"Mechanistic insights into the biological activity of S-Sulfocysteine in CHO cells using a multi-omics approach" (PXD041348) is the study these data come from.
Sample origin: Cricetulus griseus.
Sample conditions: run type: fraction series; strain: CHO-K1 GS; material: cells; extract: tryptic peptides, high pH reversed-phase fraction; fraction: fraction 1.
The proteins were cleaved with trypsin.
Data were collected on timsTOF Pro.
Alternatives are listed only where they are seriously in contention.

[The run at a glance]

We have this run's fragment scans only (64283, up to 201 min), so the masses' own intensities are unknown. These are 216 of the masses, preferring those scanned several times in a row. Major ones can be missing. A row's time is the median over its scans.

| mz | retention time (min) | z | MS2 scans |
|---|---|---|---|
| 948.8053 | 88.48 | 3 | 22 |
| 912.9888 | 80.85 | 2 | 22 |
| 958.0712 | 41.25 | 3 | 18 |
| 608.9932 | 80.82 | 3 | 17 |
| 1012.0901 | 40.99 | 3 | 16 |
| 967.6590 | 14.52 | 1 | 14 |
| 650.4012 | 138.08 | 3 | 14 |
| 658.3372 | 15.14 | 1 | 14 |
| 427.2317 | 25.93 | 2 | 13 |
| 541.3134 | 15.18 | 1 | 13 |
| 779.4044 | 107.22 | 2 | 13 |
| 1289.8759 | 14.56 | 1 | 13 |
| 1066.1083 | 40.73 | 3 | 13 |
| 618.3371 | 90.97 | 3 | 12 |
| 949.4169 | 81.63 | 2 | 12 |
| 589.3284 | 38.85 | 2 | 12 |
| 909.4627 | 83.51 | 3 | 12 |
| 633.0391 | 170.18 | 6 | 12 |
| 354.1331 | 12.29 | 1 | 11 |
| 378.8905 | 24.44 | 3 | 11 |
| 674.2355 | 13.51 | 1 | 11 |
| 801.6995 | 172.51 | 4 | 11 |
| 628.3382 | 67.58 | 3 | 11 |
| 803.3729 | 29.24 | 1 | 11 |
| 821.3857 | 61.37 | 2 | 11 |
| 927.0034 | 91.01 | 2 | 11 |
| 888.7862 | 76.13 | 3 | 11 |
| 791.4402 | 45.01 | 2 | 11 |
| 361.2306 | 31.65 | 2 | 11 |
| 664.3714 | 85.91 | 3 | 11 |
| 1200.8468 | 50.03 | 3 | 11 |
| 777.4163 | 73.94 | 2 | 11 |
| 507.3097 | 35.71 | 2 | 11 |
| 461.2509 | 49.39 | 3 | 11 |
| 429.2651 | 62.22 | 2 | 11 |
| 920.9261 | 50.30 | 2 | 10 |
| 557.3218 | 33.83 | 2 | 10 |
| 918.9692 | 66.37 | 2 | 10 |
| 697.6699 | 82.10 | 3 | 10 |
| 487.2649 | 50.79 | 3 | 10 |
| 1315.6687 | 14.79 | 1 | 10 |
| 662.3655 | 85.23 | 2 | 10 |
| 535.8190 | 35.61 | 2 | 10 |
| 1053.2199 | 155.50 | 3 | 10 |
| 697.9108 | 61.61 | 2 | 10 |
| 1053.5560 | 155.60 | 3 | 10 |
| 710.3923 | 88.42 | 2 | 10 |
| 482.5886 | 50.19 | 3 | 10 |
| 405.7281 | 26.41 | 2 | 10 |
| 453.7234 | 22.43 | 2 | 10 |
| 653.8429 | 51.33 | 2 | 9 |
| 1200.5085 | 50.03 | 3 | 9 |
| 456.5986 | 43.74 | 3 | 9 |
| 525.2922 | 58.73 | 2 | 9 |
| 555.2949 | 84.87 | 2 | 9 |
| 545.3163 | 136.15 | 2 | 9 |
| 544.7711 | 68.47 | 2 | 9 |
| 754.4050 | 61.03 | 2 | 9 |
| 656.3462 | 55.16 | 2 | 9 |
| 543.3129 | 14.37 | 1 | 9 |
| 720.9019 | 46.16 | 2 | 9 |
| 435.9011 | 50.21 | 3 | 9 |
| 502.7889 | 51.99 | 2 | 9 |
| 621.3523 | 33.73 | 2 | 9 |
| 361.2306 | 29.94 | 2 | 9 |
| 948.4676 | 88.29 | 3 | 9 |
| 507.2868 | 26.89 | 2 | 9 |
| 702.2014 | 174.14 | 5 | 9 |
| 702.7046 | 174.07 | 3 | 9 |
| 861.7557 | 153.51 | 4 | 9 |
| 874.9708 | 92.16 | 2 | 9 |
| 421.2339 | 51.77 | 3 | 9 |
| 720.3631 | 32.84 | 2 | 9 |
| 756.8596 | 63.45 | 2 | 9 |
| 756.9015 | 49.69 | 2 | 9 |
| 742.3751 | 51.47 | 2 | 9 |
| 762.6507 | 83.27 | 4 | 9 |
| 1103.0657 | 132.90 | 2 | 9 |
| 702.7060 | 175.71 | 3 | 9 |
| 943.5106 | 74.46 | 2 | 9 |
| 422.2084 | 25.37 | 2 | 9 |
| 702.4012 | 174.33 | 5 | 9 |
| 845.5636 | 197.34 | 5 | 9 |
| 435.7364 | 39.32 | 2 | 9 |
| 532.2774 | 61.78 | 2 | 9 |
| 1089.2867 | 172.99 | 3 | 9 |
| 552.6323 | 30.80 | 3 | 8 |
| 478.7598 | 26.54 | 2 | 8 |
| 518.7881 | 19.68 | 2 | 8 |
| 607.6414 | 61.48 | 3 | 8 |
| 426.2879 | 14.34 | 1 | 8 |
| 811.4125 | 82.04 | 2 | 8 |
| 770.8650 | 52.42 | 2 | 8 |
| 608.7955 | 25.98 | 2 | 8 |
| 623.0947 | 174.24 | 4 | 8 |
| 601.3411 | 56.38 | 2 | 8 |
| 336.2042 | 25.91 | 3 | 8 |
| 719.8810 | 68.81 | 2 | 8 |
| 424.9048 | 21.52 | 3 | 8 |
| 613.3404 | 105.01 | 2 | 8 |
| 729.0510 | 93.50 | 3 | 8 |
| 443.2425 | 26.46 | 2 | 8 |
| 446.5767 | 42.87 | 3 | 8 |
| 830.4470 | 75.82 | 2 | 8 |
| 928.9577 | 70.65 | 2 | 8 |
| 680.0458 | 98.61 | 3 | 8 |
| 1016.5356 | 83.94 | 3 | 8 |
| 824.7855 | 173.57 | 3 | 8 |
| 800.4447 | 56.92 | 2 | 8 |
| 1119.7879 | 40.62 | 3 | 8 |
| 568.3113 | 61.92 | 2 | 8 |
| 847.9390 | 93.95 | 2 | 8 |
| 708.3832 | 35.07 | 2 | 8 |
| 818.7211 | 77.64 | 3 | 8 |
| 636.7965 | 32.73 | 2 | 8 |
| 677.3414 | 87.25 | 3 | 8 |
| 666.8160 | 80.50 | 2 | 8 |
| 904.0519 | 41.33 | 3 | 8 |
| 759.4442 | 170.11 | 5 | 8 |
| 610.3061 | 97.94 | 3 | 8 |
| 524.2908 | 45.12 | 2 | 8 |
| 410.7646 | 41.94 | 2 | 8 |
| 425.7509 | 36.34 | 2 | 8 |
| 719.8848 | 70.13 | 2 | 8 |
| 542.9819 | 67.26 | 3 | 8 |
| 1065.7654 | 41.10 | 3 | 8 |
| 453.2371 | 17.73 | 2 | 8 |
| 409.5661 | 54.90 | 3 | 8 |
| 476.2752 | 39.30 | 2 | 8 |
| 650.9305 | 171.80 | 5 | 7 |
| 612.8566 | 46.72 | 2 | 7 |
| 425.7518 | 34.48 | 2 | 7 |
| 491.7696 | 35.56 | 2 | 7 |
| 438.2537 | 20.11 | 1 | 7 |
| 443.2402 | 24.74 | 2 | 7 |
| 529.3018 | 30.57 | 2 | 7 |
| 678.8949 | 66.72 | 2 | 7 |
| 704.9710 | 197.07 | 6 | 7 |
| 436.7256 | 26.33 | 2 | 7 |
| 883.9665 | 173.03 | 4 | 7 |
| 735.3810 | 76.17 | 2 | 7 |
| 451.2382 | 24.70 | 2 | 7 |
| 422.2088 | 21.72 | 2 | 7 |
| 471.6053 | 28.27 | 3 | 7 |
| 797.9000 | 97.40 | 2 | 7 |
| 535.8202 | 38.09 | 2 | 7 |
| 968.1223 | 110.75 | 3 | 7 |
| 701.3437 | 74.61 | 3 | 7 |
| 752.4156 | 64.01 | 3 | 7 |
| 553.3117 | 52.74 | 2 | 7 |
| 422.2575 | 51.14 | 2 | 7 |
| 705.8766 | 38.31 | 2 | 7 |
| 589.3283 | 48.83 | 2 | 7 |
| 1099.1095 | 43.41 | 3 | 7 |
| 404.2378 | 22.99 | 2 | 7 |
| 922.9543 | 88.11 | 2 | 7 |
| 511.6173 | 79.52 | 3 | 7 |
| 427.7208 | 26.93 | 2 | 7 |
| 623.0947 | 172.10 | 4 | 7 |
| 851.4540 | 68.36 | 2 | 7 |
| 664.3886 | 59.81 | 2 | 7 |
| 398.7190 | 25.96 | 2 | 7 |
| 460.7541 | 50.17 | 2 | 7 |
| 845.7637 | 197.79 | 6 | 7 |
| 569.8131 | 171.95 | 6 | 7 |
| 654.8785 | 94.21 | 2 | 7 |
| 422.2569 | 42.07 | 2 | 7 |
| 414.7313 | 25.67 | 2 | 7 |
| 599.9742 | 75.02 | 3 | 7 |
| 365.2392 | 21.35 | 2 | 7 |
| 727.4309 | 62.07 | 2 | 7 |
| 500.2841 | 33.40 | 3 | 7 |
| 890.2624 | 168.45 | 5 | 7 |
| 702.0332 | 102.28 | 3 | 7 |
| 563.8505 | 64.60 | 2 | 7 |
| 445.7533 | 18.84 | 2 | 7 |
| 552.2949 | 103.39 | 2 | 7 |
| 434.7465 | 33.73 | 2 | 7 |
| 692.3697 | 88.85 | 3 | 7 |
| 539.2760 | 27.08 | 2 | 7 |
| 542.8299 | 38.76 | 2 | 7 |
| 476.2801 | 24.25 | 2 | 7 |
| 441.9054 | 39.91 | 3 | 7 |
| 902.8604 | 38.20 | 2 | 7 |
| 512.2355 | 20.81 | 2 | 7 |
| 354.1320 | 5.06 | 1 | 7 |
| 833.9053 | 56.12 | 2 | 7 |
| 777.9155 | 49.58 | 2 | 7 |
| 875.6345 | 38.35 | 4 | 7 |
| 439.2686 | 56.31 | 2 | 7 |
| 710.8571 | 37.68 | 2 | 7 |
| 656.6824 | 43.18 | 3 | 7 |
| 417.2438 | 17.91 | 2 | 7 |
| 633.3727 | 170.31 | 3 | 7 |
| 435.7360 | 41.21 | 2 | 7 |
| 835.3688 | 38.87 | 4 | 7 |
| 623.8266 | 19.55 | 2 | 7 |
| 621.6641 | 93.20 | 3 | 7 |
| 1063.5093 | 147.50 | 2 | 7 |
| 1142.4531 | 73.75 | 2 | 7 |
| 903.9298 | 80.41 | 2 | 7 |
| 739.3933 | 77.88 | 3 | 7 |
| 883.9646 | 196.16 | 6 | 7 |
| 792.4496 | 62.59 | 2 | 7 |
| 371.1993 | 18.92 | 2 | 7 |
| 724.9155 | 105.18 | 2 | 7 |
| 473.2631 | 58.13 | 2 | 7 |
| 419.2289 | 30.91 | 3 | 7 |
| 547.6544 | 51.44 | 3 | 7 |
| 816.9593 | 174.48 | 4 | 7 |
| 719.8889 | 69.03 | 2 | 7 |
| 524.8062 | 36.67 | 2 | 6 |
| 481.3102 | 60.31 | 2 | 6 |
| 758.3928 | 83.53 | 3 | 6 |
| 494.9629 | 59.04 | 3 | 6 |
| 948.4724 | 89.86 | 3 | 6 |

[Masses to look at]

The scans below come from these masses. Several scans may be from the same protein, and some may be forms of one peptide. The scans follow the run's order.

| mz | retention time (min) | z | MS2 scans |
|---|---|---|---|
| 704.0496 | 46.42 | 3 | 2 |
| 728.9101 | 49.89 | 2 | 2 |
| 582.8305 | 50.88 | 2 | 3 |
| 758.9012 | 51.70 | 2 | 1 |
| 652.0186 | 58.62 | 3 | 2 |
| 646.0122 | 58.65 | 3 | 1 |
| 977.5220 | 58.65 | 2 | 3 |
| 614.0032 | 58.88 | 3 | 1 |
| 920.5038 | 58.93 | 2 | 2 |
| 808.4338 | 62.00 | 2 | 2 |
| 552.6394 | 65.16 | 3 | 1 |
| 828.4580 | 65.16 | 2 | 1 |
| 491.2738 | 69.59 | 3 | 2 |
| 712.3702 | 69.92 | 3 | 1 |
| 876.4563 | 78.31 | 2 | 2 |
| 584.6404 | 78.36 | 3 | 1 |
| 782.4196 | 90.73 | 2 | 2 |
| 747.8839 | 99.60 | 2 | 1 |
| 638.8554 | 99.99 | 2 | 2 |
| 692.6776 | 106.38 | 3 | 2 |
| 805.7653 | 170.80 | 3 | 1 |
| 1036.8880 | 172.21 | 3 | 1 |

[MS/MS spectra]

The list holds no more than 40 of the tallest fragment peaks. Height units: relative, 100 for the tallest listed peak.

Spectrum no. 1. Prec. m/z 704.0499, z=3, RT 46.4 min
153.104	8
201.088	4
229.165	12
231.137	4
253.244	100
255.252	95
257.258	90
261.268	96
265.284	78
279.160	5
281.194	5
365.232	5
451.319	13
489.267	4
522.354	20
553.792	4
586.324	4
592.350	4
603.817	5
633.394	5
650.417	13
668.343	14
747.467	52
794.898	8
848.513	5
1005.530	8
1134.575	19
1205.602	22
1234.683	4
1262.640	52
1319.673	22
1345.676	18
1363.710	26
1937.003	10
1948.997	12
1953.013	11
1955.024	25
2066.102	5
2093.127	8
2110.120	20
Fragment ions: 451.32 [y_1 +K(+304.21)]; 522.35 [y_2 +A]; 650.42 [y_3 +Q]; 747.47 [y_4 +P]; 848.51 [y_5 +T]; 1234.68 [y_9]; 1005.53 [b_6]; 1134.58 [b_7 +E]; 1205.60 [b_8 +A]; 1262.64 [b_9 +G]; 794.90 [b_12^2+ +TPQ]; 633.39 [y_3-17]; 1345.68 [b_10-18]
Potential peptides:
1) (+304.21)-RNETAEEAGTPQAK(+304.21), 0.99
Source protein: Nucleolar and coiled-body phosphoprotein 1-like isoform 1 (H671_3g10210, A0A061I786)

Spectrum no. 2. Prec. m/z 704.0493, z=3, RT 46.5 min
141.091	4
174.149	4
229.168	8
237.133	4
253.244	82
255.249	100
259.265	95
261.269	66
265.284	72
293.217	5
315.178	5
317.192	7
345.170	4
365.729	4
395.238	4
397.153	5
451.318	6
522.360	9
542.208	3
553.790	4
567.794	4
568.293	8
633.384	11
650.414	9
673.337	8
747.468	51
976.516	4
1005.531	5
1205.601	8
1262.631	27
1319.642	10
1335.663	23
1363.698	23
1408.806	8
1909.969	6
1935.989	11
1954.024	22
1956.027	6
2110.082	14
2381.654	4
Same precursor as scan 1 and at about the same time. The peaks in common include that scan's b_6, b_8, b_9, y_1, y_2, y_3 and y_4.
Fragment ions: 451.32 [y_1 +K(+304.21)]; 522.36 [y_2 +A]; 650.41 [y_3 +Q]; 747.47 [y_4 +P]; 1005.53 [b_6]; 567.79 [b_7^2+ +E]; 1205.60 [b_8 +A]; 1262.63 [b_9 +G]; 1363.70 [b_10 +T]; 633.38 [y_3-17]; 317.19 [y_3-17^2+]; 365.73 [y_4-17^2+]; 673.34 [b_10-18^2+]
Potential peptides:
1) (+304.21)-RNETAEEAGTPQAK(+304.21), 0.99
Source protein: Nucleolar and coiled-body phosphoprotein 1-like isoform 1 (H671_3g10210, A0A061I786)

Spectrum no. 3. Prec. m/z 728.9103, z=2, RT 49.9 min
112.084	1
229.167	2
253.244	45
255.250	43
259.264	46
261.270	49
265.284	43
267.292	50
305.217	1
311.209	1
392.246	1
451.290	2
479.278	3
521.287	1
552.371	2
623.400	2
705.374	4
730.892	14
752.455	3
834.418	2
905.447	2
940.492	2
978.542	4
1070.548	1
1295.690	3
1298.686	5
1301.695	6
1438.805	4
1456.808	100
Fragment ions: 552.37 [y_2 +TK(+304.21)]; 623.40 [y_3 +A]; 752.46 [y_4 +E]; 978.54 [y_6 +PE]; 392.25 [b_1 +(+304.21)-S]; 479.28 [b_2 +S]; 705.37 [b_4 +PE]; 834.42 [b_5 +E]; 905.45 [b_6 +A]; 451.29 [a_2]; 1456.81 [prec]; 305.22 [intact tag]
Potential peptides:
1) (+304.21)-SSPEEATK(+304.21), 0.80
Source protein: Polyadenylate-binding protein (Pabpc1, A0A3L7ISI1), if the peptide is right

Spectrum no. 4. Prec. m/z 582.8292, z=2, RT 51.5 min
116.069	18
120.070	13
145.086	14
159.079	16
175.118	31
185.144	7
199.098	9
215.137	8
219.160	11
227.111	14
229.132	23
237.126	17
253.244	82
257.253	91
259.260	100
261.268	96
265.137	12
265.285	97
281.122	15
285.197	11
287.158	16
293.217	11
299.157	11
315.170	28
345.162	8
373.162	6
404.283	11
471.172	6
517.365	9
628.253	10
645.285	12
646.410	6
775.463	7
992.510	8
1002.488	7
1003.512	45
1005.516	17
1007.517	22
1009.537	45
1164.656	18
Fragment ions: 175.12 [y_1 +R]; 404.28 [b_1 +(+304.21)-V]; 517.37 [b_2 +I]; 646.41 [b_3 +E]; 775.46 [b_4 +E]; 1164.66 [prec]
Potential peptides:
1) (+304.21)-VIEENTR, 0.90
Source protein: GRIP and coiled-coil domain-containing protein 2 (Gcc2, G3HJ09)

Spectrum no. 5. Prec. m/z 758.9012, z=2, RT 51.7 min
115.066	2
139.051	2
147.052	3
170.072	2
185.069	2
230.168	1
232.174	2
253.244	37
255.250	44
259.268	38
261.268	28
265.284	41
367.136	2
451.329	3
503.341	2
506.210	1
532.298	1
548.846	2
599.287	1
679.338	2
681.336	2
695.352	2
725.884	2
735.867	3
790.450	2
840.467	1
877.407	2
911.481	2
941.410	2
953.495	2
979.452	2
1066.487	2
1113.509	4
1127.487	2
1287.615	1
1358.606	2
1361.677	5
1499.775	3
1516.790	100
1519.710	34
Fragment ions: 953.50 [y_6]; 1113.51 [y_7 +C(+57.02)]; 679.34 [b_3 +(+304.21)-VC(+57.02)D]; 979.45 [b_6 +ENG]; 1066.49 [b_7 +S]; 1516.79 [prec]
Potential peptides:
1) (+304.21)-VC(+57.02)DENGSK(+304.21), 0.85
Source protein: Polyadenylate-binding protein (Pabpc1, A0A3L7ISI1)

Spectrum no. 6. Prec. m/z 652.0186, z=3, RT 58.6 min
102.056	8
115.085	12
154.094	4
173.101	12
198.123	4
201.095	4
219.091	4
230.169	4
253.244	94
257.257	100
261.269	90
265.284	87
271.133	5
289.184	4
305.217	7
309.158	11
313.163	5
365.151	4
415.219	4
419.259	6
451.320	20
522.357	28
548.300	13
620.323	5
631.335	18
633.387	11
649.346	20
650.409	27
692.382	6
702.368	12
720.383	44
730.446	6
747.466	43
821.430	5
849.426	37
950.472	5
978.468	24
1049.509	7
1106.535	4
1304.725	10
Against scan 2, the neutral mass is about 156.09 Da lighter. The peaks in common include that scan's y_1, y_2, y_3 and y_4. Shifted by that mass: scan 2's b_6 to 849.43 (b_5 here), b_8 to 1049.51 (b_7 here), b_9 to 1106.54 (b_8 here).
Fragment ions: 451.32 [y_1 +K(+304.21)]; 522.36 [y_2 +A]; 650.41 [y_3 +Q]; 747.47 [y_4 +P]; 419.26 [b_1 +(+304.21)-N]; 548.30 [b_2 +E]; 649.35 [b_3 +T]; 720.38 [b_4 +A]; 849.43 [b_5 +E]; 978.47 [b_6 +E]; 1049.51 [b_7 +A]; 1106.54 [b_8 +G]; 633.39 [y_3-17]; 730.45 [y_4-17]; 631.34 [b_3-18]; 702.37 [b_4-18]; 821.43 [a_5]; 950.47 [a_6]; 102.06 [Imm-E]
Potential peptides:
1) (+304.21)-NETAEEAGTPQAK(+304.21), 0.99
Source protein: Nucleolar and coiled-body phosphoprotein 1-like isoform 1 (H671_3g10210, A0A061I786)

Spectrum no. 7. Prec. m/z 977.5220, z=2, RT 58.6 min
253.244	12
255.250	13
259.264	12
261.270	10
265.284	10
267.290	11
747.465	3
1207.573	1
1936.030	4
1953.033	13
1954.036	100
Fragment ions: 747.47 [y_4]; 1207.57 [b_9]; 1954.04 [prec]
Potential peptides:
1) (+304.21)-NETAEEAGTPQAK(+304.21), 0.60
Source protein: Nucleolar and coiled-body phosphoprotein 1-like isoform 1 (H671_3g10210, A0A061I786), if the peptide is right

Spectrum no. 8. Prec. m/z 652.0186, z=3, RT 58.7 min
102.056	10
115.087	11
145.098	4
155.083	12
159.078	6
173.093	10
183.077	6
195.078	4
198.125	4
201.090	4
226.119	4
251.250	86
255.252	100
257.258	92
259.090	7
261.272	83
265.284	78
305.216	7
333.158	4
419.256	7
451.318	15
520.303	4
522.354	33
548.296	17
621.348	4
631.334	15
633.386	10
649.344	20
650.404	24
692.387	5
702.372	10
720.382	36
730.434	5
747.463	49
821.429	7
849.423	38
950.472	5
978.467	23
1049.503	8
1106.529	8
The same precursor as scan 6 and at about the same time. Recurring here: scan 6's b_4, b_5, b_6, b_7, b_8, y_1, y_2 and y_4.
Fragment ions: 451.32 [y_1 +K(+304.21)]; 522.35 [y_2 +A]; 747.46 [y_4 +PQ]; 419.26 [b_1 +(+304.21)-N]; 548.30 [b_2 +E]; 649.34 [b_3 +T]; 720.38 [b_4 +A]; 849.42 [b_5 +E]; 978.47 [b_6 +E]; 1049.50 [b_7 +A]; 1106.53 [b_8 +G]; 633.39 [y_3-17]; 730.43 [y_4-17]; 631.33 [b_3-18]; 702.37 [b_4-18]; 520.30 [a_2]; 621.35 [a_3]; 692.39 [a_4]; 821.43 [a_5]; 950.47 [a_6]; 102.06 [Imm-E]
Potential peptides:
1) (+304.21)-NETAEEAGTPQAK(+304.21), 0.99
Source protein: Nucleolar and coiled-body phosphoprotein 1-like isoform 1 (H671_3g10210, A0A061I786)

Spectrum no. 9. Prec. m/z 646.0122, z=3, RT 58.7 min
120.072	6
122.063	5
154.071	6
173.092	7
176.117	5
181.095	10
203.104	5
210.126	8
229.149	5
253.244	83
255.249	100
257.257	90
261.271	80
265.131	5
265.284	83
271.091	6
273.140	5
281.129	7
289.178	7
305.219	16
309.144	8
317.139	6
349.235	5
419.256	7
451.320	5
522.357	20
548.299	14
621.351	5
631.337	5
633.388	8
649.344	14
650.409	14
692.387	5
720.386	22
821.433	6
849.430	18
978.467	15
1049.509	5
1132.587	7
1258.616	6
Against scan 6, this peptide measures about 18.02 Da lighter. Shared peaks include that scan's b_3, b_4, b_5, b_6, b_7, y_1, y_2 and y_3.
Fragment ions: 451.32 [y_1 +K(+304.21)]; 522.36 [y_2 +A]; 650.41 [y_3 +Q]; 419.26 [b_1 +(+304.21)-N]; 548.30 [b_2 +E]; 649.34 [b_3 +T]; 720.39 [b_4 +A]; 849.43 [b_5 +E]; 978.47 [b_6 +E]; 1049.51 [b_7 +A]; 633.39 [y_3-17]; 631.34 [b_3-18]; 621.35 [a_3]; 692.39 [a_4]; 821.43 [a_5]
Potential peptides:
1) (+304.21)-NETAEEAGT(-18.01)PQAK(+304.21), 0.85
Source protein: Nucleolar and coiled-body phosphoprotein 1-like isoform 1 (H671_3g10210, A0A061I786)

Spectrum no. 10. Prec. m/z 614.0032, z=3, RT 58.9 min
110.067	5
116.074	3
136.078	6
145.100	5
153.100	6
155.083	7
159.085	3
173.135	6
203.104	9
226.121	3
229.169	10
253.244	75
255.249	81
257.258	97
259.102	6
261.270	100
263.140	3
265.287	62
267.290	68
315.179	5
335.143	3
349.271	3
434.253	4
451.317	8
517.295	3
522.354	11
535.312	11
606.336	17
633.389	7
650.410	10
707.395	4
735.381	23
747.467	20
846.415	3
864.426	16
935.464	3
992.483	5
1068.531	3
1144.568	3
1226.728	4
Against scan 6, this peptide measures about 114.05 Da lighter. Shared peaks include scan 6's y_1, y_2, y_3 and y_4. Shifted by that mass: scan 6's b_2 to 434.25 (b_1 here), b_3 to 535.31 (b_2 here), b_4 to 606.34 (b_3 here), b_5 to 735.38 (b_4 here), b_6 to 864.43 (b_5 here).
Fragment ions: 451.32 [y_1 +K(+304.21)]; 522.35 [y_2 +A]; 650.41 [y_3 +Q]; 747.47 [y_4 +P]; 434.25 [b_1 +(+304.21)-E]; 535.31 [b_2 +T]; 606.34 [b_3 +A]; 735.38 [b_4 +E]; 864.43 [b_5 +E]; 935.46 [b_6 +A]; 992.48 [b_7 +G]; 633.39 [y_3-17]; 517.30 [b_2-18]; 846.42 [b_5-18]
Potential peptides:
1) (+304.21)-ETAEEAGTPQAK(+304.21), 0.99
Source protein: Nucleolar and coiled-body phosphoprotein 1-like isoform 1 (H671_3g10210, A0A061I786)

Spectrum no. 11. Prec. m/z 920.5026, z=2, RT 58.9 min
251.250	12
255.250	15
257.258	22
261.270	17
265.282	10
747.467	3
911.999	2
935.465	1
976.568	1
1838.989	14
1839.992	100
Fragment ions: 747.47 [y_4]; 976.57 [y_7 +AGT]; 935.47 [b_6]; 912.00 [prec-17^2+]; 1839.99 [prec]
Potential peptides:
1) (+304.21)-ETAEEAGTPQAK(+304.21), 0.90
Source protein: Nucleolar and coiled-body phosphoprotein 1-like isoform 1 (H671_3g10210, A0A061I786)

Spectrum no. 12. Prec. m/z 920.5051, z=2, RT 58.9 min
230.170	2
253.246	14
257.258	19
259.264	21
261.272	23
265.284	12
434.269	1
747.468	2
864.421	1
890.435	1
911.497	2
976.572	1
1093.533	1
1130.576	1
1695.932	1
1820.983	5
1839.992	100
Fragment ions: 747.47 [y_4]; 976.57 [y_7 +AGT]; 864.42 [b_5]; 1093.53 [b_8 +AGT]; 911.50 [prec-18^2+]; 1839.99 [prec]
Potential peptides:
1) (+304.21)-ETAEEAGTPQAK(+304.21), 0.60
Source protein: Nucleolar and coiled-body phosphoprotein 1-like isoform 1 (H671_3g10210, A0A061I786), if the peptide is right

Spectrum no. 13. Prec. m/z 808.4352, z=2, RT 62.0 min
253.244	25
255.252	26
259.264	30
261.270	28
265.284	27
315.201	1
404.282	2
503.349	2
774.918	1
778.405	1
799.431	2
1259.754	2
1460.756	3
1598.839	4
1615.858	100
Fragment ions: 404.28 [b_1 +(+304.21)-V]; 503.35 [b_2 +V]; 778.41 [b_4 +C(+57.02)D]; 799.43 [prec-18^2+]; 1615.86 [prec]
Potential peptides:
1) (+304.21)-VVC(+57.02)DENGSK(+304.21), 0.90
Source protein: Polyadenylate-binding protein (Pabpc1, A0A3L7ISI1)

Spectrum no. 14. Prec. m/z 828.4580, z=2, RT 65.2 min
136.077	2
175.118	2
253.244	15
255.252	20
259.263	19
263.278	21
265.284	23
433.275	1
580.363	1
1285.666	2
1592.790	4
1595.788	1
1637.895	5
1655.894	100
Fragment ions: 580.36 [y_2 +EK(+304.21)]; 433.28 [b_1 +(+304.21)-Q]
Potential peptides:
1) (+304.21)-QLEATNDEK(+304.21), 0.90
Source protein: GRIP and coiled-coil domain-containing protein 2 (Gcc2, G3HJ09)

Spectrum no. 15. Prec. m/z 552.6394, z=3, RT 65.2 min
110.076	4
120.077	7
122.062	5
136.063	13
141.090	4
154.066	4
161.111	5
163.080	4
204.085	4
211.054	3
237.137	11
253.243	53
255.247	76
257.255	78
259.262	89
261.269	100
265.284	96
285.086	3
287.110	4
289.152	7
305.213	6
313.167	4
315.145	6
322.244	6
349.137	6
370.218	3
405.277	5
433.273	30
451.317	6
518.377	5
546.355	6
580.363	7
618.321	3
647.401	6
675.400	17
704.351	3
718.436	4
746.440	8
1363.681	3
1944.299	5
Fragment ions: 451.32 [y_1 +K(+304.21)]; 580.36 [y_2 +E]; 433.27 [b_1 +(+304.21)-Q]; 546.36 [b_2 +L]; 675.40 [b_3 +E]; 746.44 [b_4 +A]; 405.28 [a_1]; 647.40 [a_3]; 305.21 [intact tag]
Potential peptides:
1) (+304.21)-QLEATNDEK(+304.21), 0.90
Source protein: GRIP and coiled-coil domain-containing protein 2 (Gcc2, G3HJ09)

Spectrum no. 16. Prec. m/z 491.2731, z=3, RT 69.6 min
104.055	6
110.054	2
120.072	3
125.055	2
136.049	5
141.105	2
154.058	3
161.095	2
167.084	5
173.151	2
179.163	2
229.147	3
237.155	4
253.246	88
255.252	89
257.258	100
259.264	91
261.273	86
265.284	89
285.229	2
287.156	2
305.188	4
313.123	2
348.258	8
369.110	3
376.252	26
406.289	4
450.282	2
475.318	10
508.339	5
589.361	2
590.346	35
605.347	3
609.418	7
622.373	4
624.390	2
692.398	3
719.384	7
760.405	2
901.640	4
Fragment ions: 508.34 [y_2 +GK(+304.21)]; 622.37 [y_3 +N]; 376.25 [b_1 +(+304.21)-A]; 475.32 [b_2 +V]; 590.35 [b_3 +D]; 719.38 [b_4 +E]; 605.35 [y_3-17]; 348.26 [a_1]; 104.06 [Imm-M]
Potential peptides:
1) (+304.21)-AVDEMNGK(+304.21), 0.90
Source protein: Polyadenylate-binding protein (Pabpc1, A0A3L7ISI1)

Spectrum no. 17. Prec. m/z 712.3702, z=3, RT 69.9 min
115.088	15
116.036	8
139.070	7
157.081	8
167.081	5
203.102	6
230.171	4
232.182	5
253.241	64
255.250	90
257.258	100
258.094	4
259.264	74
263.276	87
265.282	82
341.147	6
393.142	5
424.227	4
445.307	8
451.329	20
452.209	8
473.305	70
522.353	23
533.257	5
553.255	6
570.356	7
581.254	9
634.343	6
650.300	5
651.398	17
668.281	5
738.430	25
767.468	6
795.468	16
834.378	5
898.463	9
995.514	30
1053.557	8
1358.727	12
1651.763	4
Fragment ions: 522.35 [y_2 +AK(+304.21)]; 651.40 [y_3 +E]; 738.43 [y_4 +S]; 898.46 [y_5 +C(+57.02)]; 995.51 [y_6 +P]; 473.31 [b_2 +(+304.21)-PA]; 570.36 [b_3 +P]; 795.47 [b_5 +PQ]; 1053.56 [b_7 +EE]; 445.31 [a_2]; 767.47 [a_5]; 581.25 [internal PPQEE]
Potential peptides:
1) (+304.21)-PAPPQEESPC(+57.02)SEAK(+304.21), 0.99
Source protein: MAP7 domain-containing protein 1 isoform X2 (Map7d1, A0A9J7FCK6)

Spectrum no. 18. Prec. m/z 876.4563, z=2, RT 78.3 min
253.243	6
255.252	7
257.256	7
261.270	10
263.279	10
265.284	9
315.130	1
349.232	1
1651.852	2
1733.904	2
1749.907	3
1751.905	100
Fragment ions: 1751.91 [prec]
Potential peptides:
1) (+304.21)-LATVAQGEEESASR, 0.60
Source protein: GRIP and coiled-coil domain-containing protein 2 (Gcc2, G3HJ09), if the peptide is right

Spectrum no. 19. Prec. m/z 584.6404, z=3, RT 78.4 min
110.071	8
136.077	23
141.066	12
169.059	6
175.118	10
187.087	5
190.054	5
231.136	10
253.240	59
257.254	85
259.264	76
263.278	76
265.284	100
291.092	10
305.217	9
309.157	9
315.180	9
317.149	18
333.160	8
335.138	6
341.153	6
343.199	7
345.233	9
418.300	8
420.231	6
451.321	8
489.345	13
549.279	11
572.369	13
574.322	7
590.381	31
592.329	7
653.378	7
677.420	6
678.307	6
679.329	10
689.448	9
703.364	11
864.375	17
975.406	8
Fragment ions: 175.12 [y_1 +R]; 678.31 [y_6]; 864.38 [y_8 +GE]; 418.30 [b_1 +(+304.21)-L]; 489.35 [b_2 +A]; 590.38 [b_3 +T]; 689.45 [b_4 +V]; 315.18 [y_3-18]; 975.41 [y_9-17]; 572.37 [b_3-18]; 305.22 [intact tag]
Potential peptides:
1) (+304.21)-LATVAQGEEESASR, 0.99
Source protein: GRIP and coiled-coil domain-containing protein 2 (Gcc2, G3HJ09)

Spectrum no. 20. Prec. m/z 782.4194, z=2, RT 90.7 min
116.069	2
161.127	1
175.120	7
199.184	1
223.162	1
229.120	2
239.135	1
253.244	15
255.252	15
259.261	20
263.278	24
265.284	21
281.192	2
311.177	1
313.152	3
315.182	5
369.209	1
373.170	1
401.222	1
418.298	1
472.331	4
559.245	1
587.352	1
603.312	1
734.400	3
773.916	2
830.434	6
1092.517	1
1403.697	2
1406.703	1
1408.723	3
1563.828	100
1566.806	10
Fragment ions: 175.12 [y_1 +R]; 472.33 [y_4 +LLA]; 587.35 [y_5 +D]; 830.43 [y_7 +NE]; 418.30 [b_1 +(+304.21)-L]; 734.40 [b_4 +NSD]; 1092.52 [b_7 +NED]; 773.92 [prec-17^2+]; 1563.83 [prec]
Potential peptides:
1) (+304.21)-LNSDNEDLLAR, 0.90
Source protein: GRIP and coiled-coil domain-containing protein 2 (Gcc2, G3HJ09)

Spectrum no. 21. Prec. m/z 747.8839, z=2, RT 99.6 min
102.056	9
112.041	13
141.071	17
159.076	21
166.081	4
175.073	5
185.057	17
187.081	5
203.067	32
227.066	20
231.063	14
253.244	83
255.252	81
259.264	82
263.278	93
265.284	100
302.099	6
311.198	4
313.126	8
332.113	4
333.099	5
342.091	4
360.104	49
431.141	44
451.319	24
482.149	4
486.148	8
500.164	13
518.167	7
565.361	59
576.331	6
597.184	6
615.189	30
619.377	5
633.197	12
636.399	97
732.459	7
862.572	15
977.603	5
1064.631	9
Fragment ions: 451.32 [y_1 +K(+304.21)]; 565.36 [y_2 +N]; 636.40 [y_3 +A]; 862.57 [y_5 +II]; 977.60 [y_6 +D]; 1064.63 [y_7 +S]; 360.10 [b_3 +(+42.01)-SDD]; 431.14 [b_4 +A]; 518.17 [b_5 +S]; 633.20 [b_6 +D]; 619.38 [y_3-17]; 732.46 [y_4-17]; 227.07 [b_2-18]; 342.09 [b_3-18]; 500.16 [b_5-18]; 615.19 [b_6-18]; 102.06 [a_1]; 332.11 [a_3]; 159.08 [internal AS]; 175.07 [internal SD-28]; 185.06 [internal SD-18]; 203.07 [internal SD]; 231.06 [internal DD]; 302.10 [internal DDA]
Potential peptides:
1) (+42.01)-SDDASDIIANK(+304.21), 0.99
Source protein: Protein Noxp20-like protein (H671_1g2465, A0A061IKC7)

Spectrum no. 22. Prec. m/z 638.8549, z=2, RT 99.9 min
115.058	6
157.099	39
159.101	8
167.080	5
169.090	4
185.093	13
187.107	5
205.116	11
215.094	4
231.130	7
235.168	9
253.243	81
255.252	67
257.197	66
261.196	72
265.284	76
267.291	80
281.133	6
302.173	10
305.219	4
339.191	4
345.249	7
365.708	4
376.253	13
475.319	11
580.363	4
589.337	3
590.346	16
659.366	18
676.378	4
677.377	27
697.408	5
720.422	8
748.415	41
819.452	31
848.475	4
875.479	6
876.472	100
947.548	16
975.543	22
Fragment ions: 205.12 [y_2 +SV]; 302.17 [y_3 +P]; 376.25 [b_1 +(+304.21)-A]; 475.32 [b_2 +V]; 590.35 [b_3 +N(+0.98)]; 677.38 [b_4 +S]; 748.42 [b_5 +A]; 819.45 [b_6 +A]; 876.47 [b_7 +G]; 975.54 [b_8 +V]; 187.11 [y_2-18]; 659.37 [b_4-18]; 720.42 [a_5]; 848.48 [a_7]; 947.55 [a_8]
Potential peptides:
1) (+304.21)-AVN(+0.98)SAAGVPSV, 0.99
Source protein: Polyadenylate-binding protein (Pabpc1, A0A3L7ISI1)

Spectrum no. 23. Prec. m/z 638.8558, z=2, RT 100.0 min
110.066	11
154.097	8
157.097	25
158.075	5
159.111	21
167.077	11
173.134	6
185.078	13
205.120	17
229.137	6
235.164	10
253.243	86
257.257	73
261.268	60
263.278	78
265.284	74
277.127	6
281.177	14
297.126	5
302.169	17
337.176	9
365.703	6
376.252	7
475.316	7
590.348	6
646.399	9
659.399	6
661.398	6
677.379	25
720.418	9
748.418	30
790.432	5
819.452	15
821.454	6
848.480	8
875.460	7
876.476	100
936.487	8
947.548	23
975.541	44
Same precursor as scan 22 and at about the same time. The peaks in common include scan 22's b_3, b_4, b_5, b_6, b_7, b_8, y_2 and y_3.
Fragment ions: 205.12 [y_2 +SV]; 302.17 [y_3 +P]; 376.25 [b_1 +(+304.21)-A]; 475.32 [b_2 +V]; 590.35 [b_3 +N(+0.98)]; 677.38 [b_4 +S]; 748.42 [b_5 +A]; 819.45 [b_6 +A]; 876.48 [b_7 +G]; 975.54 [b_8 +V]; 720.42 [a_5]; 848.48 [a_7]; 947.55 [a_8]
Potential peptides:
1) (+304.21)-AVN(+0.98)SAAGVPSV, 0.99
Source protein: Polyadenylate-binding protein (Pabpc1, A0A3L7ISI1)

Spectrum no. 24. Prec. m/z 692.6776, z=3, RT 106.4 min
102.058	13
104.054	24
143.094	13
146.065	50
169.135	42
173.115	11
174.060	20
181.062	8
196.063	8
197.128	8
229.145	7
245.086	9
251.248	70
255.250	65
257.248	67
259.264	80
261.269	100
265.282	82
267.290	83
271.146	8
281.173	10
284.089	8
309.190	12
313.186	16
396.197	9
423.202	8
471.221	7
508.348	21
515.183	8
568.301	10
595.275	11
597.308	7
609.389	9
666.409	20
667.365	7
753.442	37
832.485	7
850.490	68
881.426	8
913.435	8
Fragment ions: 508.35 [y_2 +GK(+304.21)]; 609.39 [y_3 +T]; 666.41 [y_4 +G]; 753.44 [y_5 +S]; 850.49 [y_6 +P]; 174.06 [b_1 +(+42.01)-M]; 515.18 [b_4 +EDP]; 832.49 [y_6-18]; 146.07 [a_1]; 313.19 [internal VAAA]; 104.05 [Imm-M]
Potential peptides:
1) (+42.01)-MEDPVQDGVAAAPSGTGK(+304.21), 0.90
Source protein: GRIP and coiled-coil domain-containing protein 2 (Gcc2, G3HJ09)

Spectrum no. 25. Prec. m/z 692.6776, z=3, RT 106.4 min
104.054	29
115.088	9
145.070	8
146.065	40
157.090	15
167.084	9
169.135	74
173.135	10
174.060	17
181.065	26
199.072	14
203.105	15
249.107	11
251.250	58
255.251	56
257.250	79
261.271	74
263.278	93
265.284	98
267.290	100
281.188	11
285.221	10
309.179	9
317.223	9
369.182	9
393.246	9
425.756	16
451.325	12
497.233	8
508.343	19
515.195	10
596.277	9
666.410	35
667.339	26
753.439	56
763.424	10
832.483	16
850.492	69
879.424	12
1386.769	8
The same precursor as scan 24 and at about the same time. Shared peaks include that scan's b_1, y_2, y_4, y_5 and y_6.
Fragment ions: 451.33 [y_1 +K(+304.21)]; 508.34 [y_2 +G]; 666.41 [y_4 +GT]; 753.44 [y_5 +S]; 850.49 [y_6 +P]; 425.76 [y_6^2+]; 174.06 [b_1 +(+42.01)-M]; 832.48 [y_6-18]; 146.07 [a_1]; 497.23 [internal PVQDG]; 104.05 [Imm-M]
Potential peptides:
1) (+42.01)-MEDPVQDGVAAAPSGTGK(+304.21), 0.90
Source protein: GRIP and coiled-coil domain-containing protein 2 (Gcc2, G3HJ09)

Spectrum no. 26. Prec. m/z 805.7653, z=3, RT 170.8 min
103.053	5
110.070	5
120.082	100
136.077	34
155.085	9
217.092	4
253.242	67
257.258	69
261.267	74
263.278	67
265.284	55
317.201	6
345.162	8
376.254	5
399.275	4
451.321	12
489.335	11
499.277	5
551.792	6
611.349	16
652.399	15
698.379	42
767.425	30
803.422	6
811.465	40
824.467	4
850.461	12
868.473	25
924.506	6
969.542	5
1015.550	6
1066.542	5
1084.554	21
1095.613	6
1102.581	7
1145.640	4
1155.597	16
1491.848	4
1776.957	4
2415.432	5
Fragment ions: 451.32 [y_1 +K(+304.21)]; 611.35 [y_2 +C(+57.02)]; 698.38 [y_3 +S]; 811.47 [y_4 +L]; 1095.61 [y_7 +GNI]; 376.25 [b_1 +(+304.21)-A]; 489.34 [b_2 +L]; 652.40 [b_3 +Y]; 767.43 [b_4 +D]; 868.47 [b_5 +T]; 1015.55 [b_6 +F]; 1102.58 [b_7 +S]; 850.46 [b_5-18]; 1084.55 [b_7-18]; 1155.60 [b_8-18]; 120.08 [Imm-F]; 136.08 [Imm-Y]
Potential peptides:
1) (+304.21)-ALYDTFSAFGNILSC(+57.02)K(+304.21), 0.99
Source protein: Polyadenylate-binding protein (Pabpc1, A0A3L7ISI1)

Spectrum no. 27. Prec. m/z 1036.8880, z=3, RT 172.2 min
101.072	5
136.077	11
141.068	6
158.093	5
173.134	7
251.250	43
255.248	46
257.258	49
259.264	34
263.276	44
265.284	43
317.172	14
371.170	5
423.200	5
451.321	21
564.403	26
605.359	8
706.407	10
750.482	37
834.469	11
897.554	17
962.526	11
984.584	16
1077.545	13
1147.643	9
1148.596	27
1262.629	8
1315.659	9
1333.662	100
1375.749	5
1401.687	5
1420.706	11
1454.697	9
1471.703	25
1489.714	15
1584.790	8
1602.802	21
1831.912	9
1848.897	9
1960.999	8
Fragment ions: 451.32 [y_1 +K(+304.21)]; 564.40 [y_2 +L]; 750.48 [y_3 +W]; 897.55 [y_4 +F]; 984.58 [y_5 +S]; 1147.64 [y_6 +Y]; 1375.75 [y_8 +DI]; 605.36 [b_4]; 706.41 [b_5 +T]; 834.47 [b_6 +Q]; 962.53 [b_7 +Q]; 1077.55 [b_8 +D]; 1148.60 [b_9 +A]; 1262.63 [b_10 +N]; 1333.66 [b_11 +A]; 1420.71 [b_12 +S]; 1848.90 [b_16]; 1315.66 [b_11-18]; 1489.71 [b_13-18]; 1602.80 [b_14-18]; 1831.91 [b_16-17]; 101.07 [Imm-Q]; 136.08 [Imm-Y]
Potential peptides:
1) (+304.21)-ATGATQQDANASSLLDIYSFWLK(+304.21), 0.99
Source protein: Nucleolar and coiled-body phosphoprotein 1-like isoform 1 (H671_3g10210, A0A061I786)

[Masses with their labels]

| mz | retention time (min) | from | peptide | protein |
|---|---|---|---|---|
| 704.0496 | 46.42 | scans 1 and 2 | (+304.21)-RNETAEEAGTPQAK(+304.21) | Nucleolar and coiled-body phosphoprotein 1-like isoform 1 (A0A061I786) |
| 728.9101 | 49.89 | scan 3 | (+304.21)-SSPEEATK(+304.21) (uncertain) | Pabpc1, if the peptide is right |
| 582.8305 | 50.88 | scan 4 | (+304.21)-VIEENTR | Gcc2 |
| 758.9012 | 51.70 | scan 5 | (+304.21)-VC(+57.02)DENGSK(+304.21) | Pabpc1 |
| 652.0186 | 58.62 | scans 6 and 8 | (+304.21)-NETAEEAGTPQAK(+304.21) | Nucleolar and coiled-body phosphoprotein 1-like isoform 1 (A0A061I786) |
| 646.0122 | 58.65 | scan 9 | (+304.21)-NETAEEAGT(-18.01)PQAK(+304.21) | Nucleolar and coiled-body phosphoprotein 1-like isoform 1 (A0A061I786) |
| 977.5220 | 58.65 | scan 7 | (+304.21)-NETAEEAGTPQAK(+304.21) (uncertain) | Nucleolar and coiled-body phosphoprotein 1-like isoform 1 (A0A061I786), if the peptide is right |
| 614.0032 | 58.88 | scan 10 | (+304.21)-ETAEEAGTPQAK(+304.21) | Nucleolar and coiled-body phosphoprotein 1-like isoform 1 (A0A061I786) |
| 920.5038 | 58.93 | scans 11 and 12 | (+304.21)-ETAEEAGTPQAK(+304.21) | Nucleolar and coiled-body phosphoprotein 1-like isoform 1 (A0A061I786) |
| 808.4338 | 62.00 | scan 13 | (+304.21)-VVC(+57.02)DENGSK(+304.21) | Pabpc1 |
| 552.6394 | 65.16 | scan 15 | (+304.21)-QLEATNDEK(+304.21) | Gcc2 |
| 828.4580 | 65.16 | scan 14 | (+304.21)-QLEATNDEK(+304.21) | Gcc2 |
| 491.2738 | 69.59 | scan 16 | (+304.21)-AVDEMNGK(+304.21) | Pabpc1 |
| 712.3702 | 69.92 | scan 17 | (+304.21)-PAPPQEESPC(+57.02)SEAK(+304.21) | Map7d1 |
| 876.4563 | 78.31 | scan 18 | (+304.21)-LATVAQGEEESASR (uncertain) | Gcc2, if the peptide is right |
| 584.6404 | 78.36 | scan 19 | (+304.21)-LATVAQGEEESASR | Gcc2 |
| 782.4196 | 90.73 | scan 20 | (+304.21)-LNSDNEDLLAR | Gcc2 |
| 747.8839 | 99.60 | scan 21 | (+42.01)-SDDASDIIANK(+304.21) | Protein Noxp20-like protein (A0A061IKC7) |
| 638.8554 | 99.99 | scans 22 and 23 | (+304.21)-AVN(+0.98)SAAGVPSV | Pabpc1 |
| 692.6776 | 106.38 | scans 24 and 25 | (+42.01)-MEDPVQDGVAAAPSGTGK(+304.21) | Gcc2 |
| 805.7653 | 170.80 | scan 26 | (+304.21)-ALYDTFSAFGNILSC(+57.02)K(+304.21) | Pabpc1 |
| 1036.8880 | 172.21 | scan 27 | (+304.21)-ATGATQQDANASSLLDIYSFWLK(+304.21) | Nucleolar and coiled-body phosphoprotein 1-like isoform 1 (A0A061I786) |

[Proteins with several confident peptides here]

- Scans 1, 2, 6, 8, 9, 10, 11 and 27: 4 peptides of Nucleolar and coiled-body phosphoprotein 1-like isoform 1 (H671_3g10210, A0A061I786). These scans cover residues 37-59 and 608-621 of its 719 residues. Scans 7 and 12 may belong here too.
- Scans 4, 14, 15, 19, 20, 24 and 25: 5 peptides of GRIP and coiled-coil domain-containing protein 2 (Gcc2, G3HJ09). These scans cover residues 1-18, 203-211, 221-227, 1056-1066 and 1653-1666 of its 1681 residues. Scan 18 may belong here too.
- Scans 5, 13, 16, 22, 23 and 26: 5 peptides of Polyadenylate-binding protein (Pabpc1, A0A3L7ISI1). These scans cover residues 114-138, 247-254 and 626-636 of its 636 residues. Scan 3 may belong here too.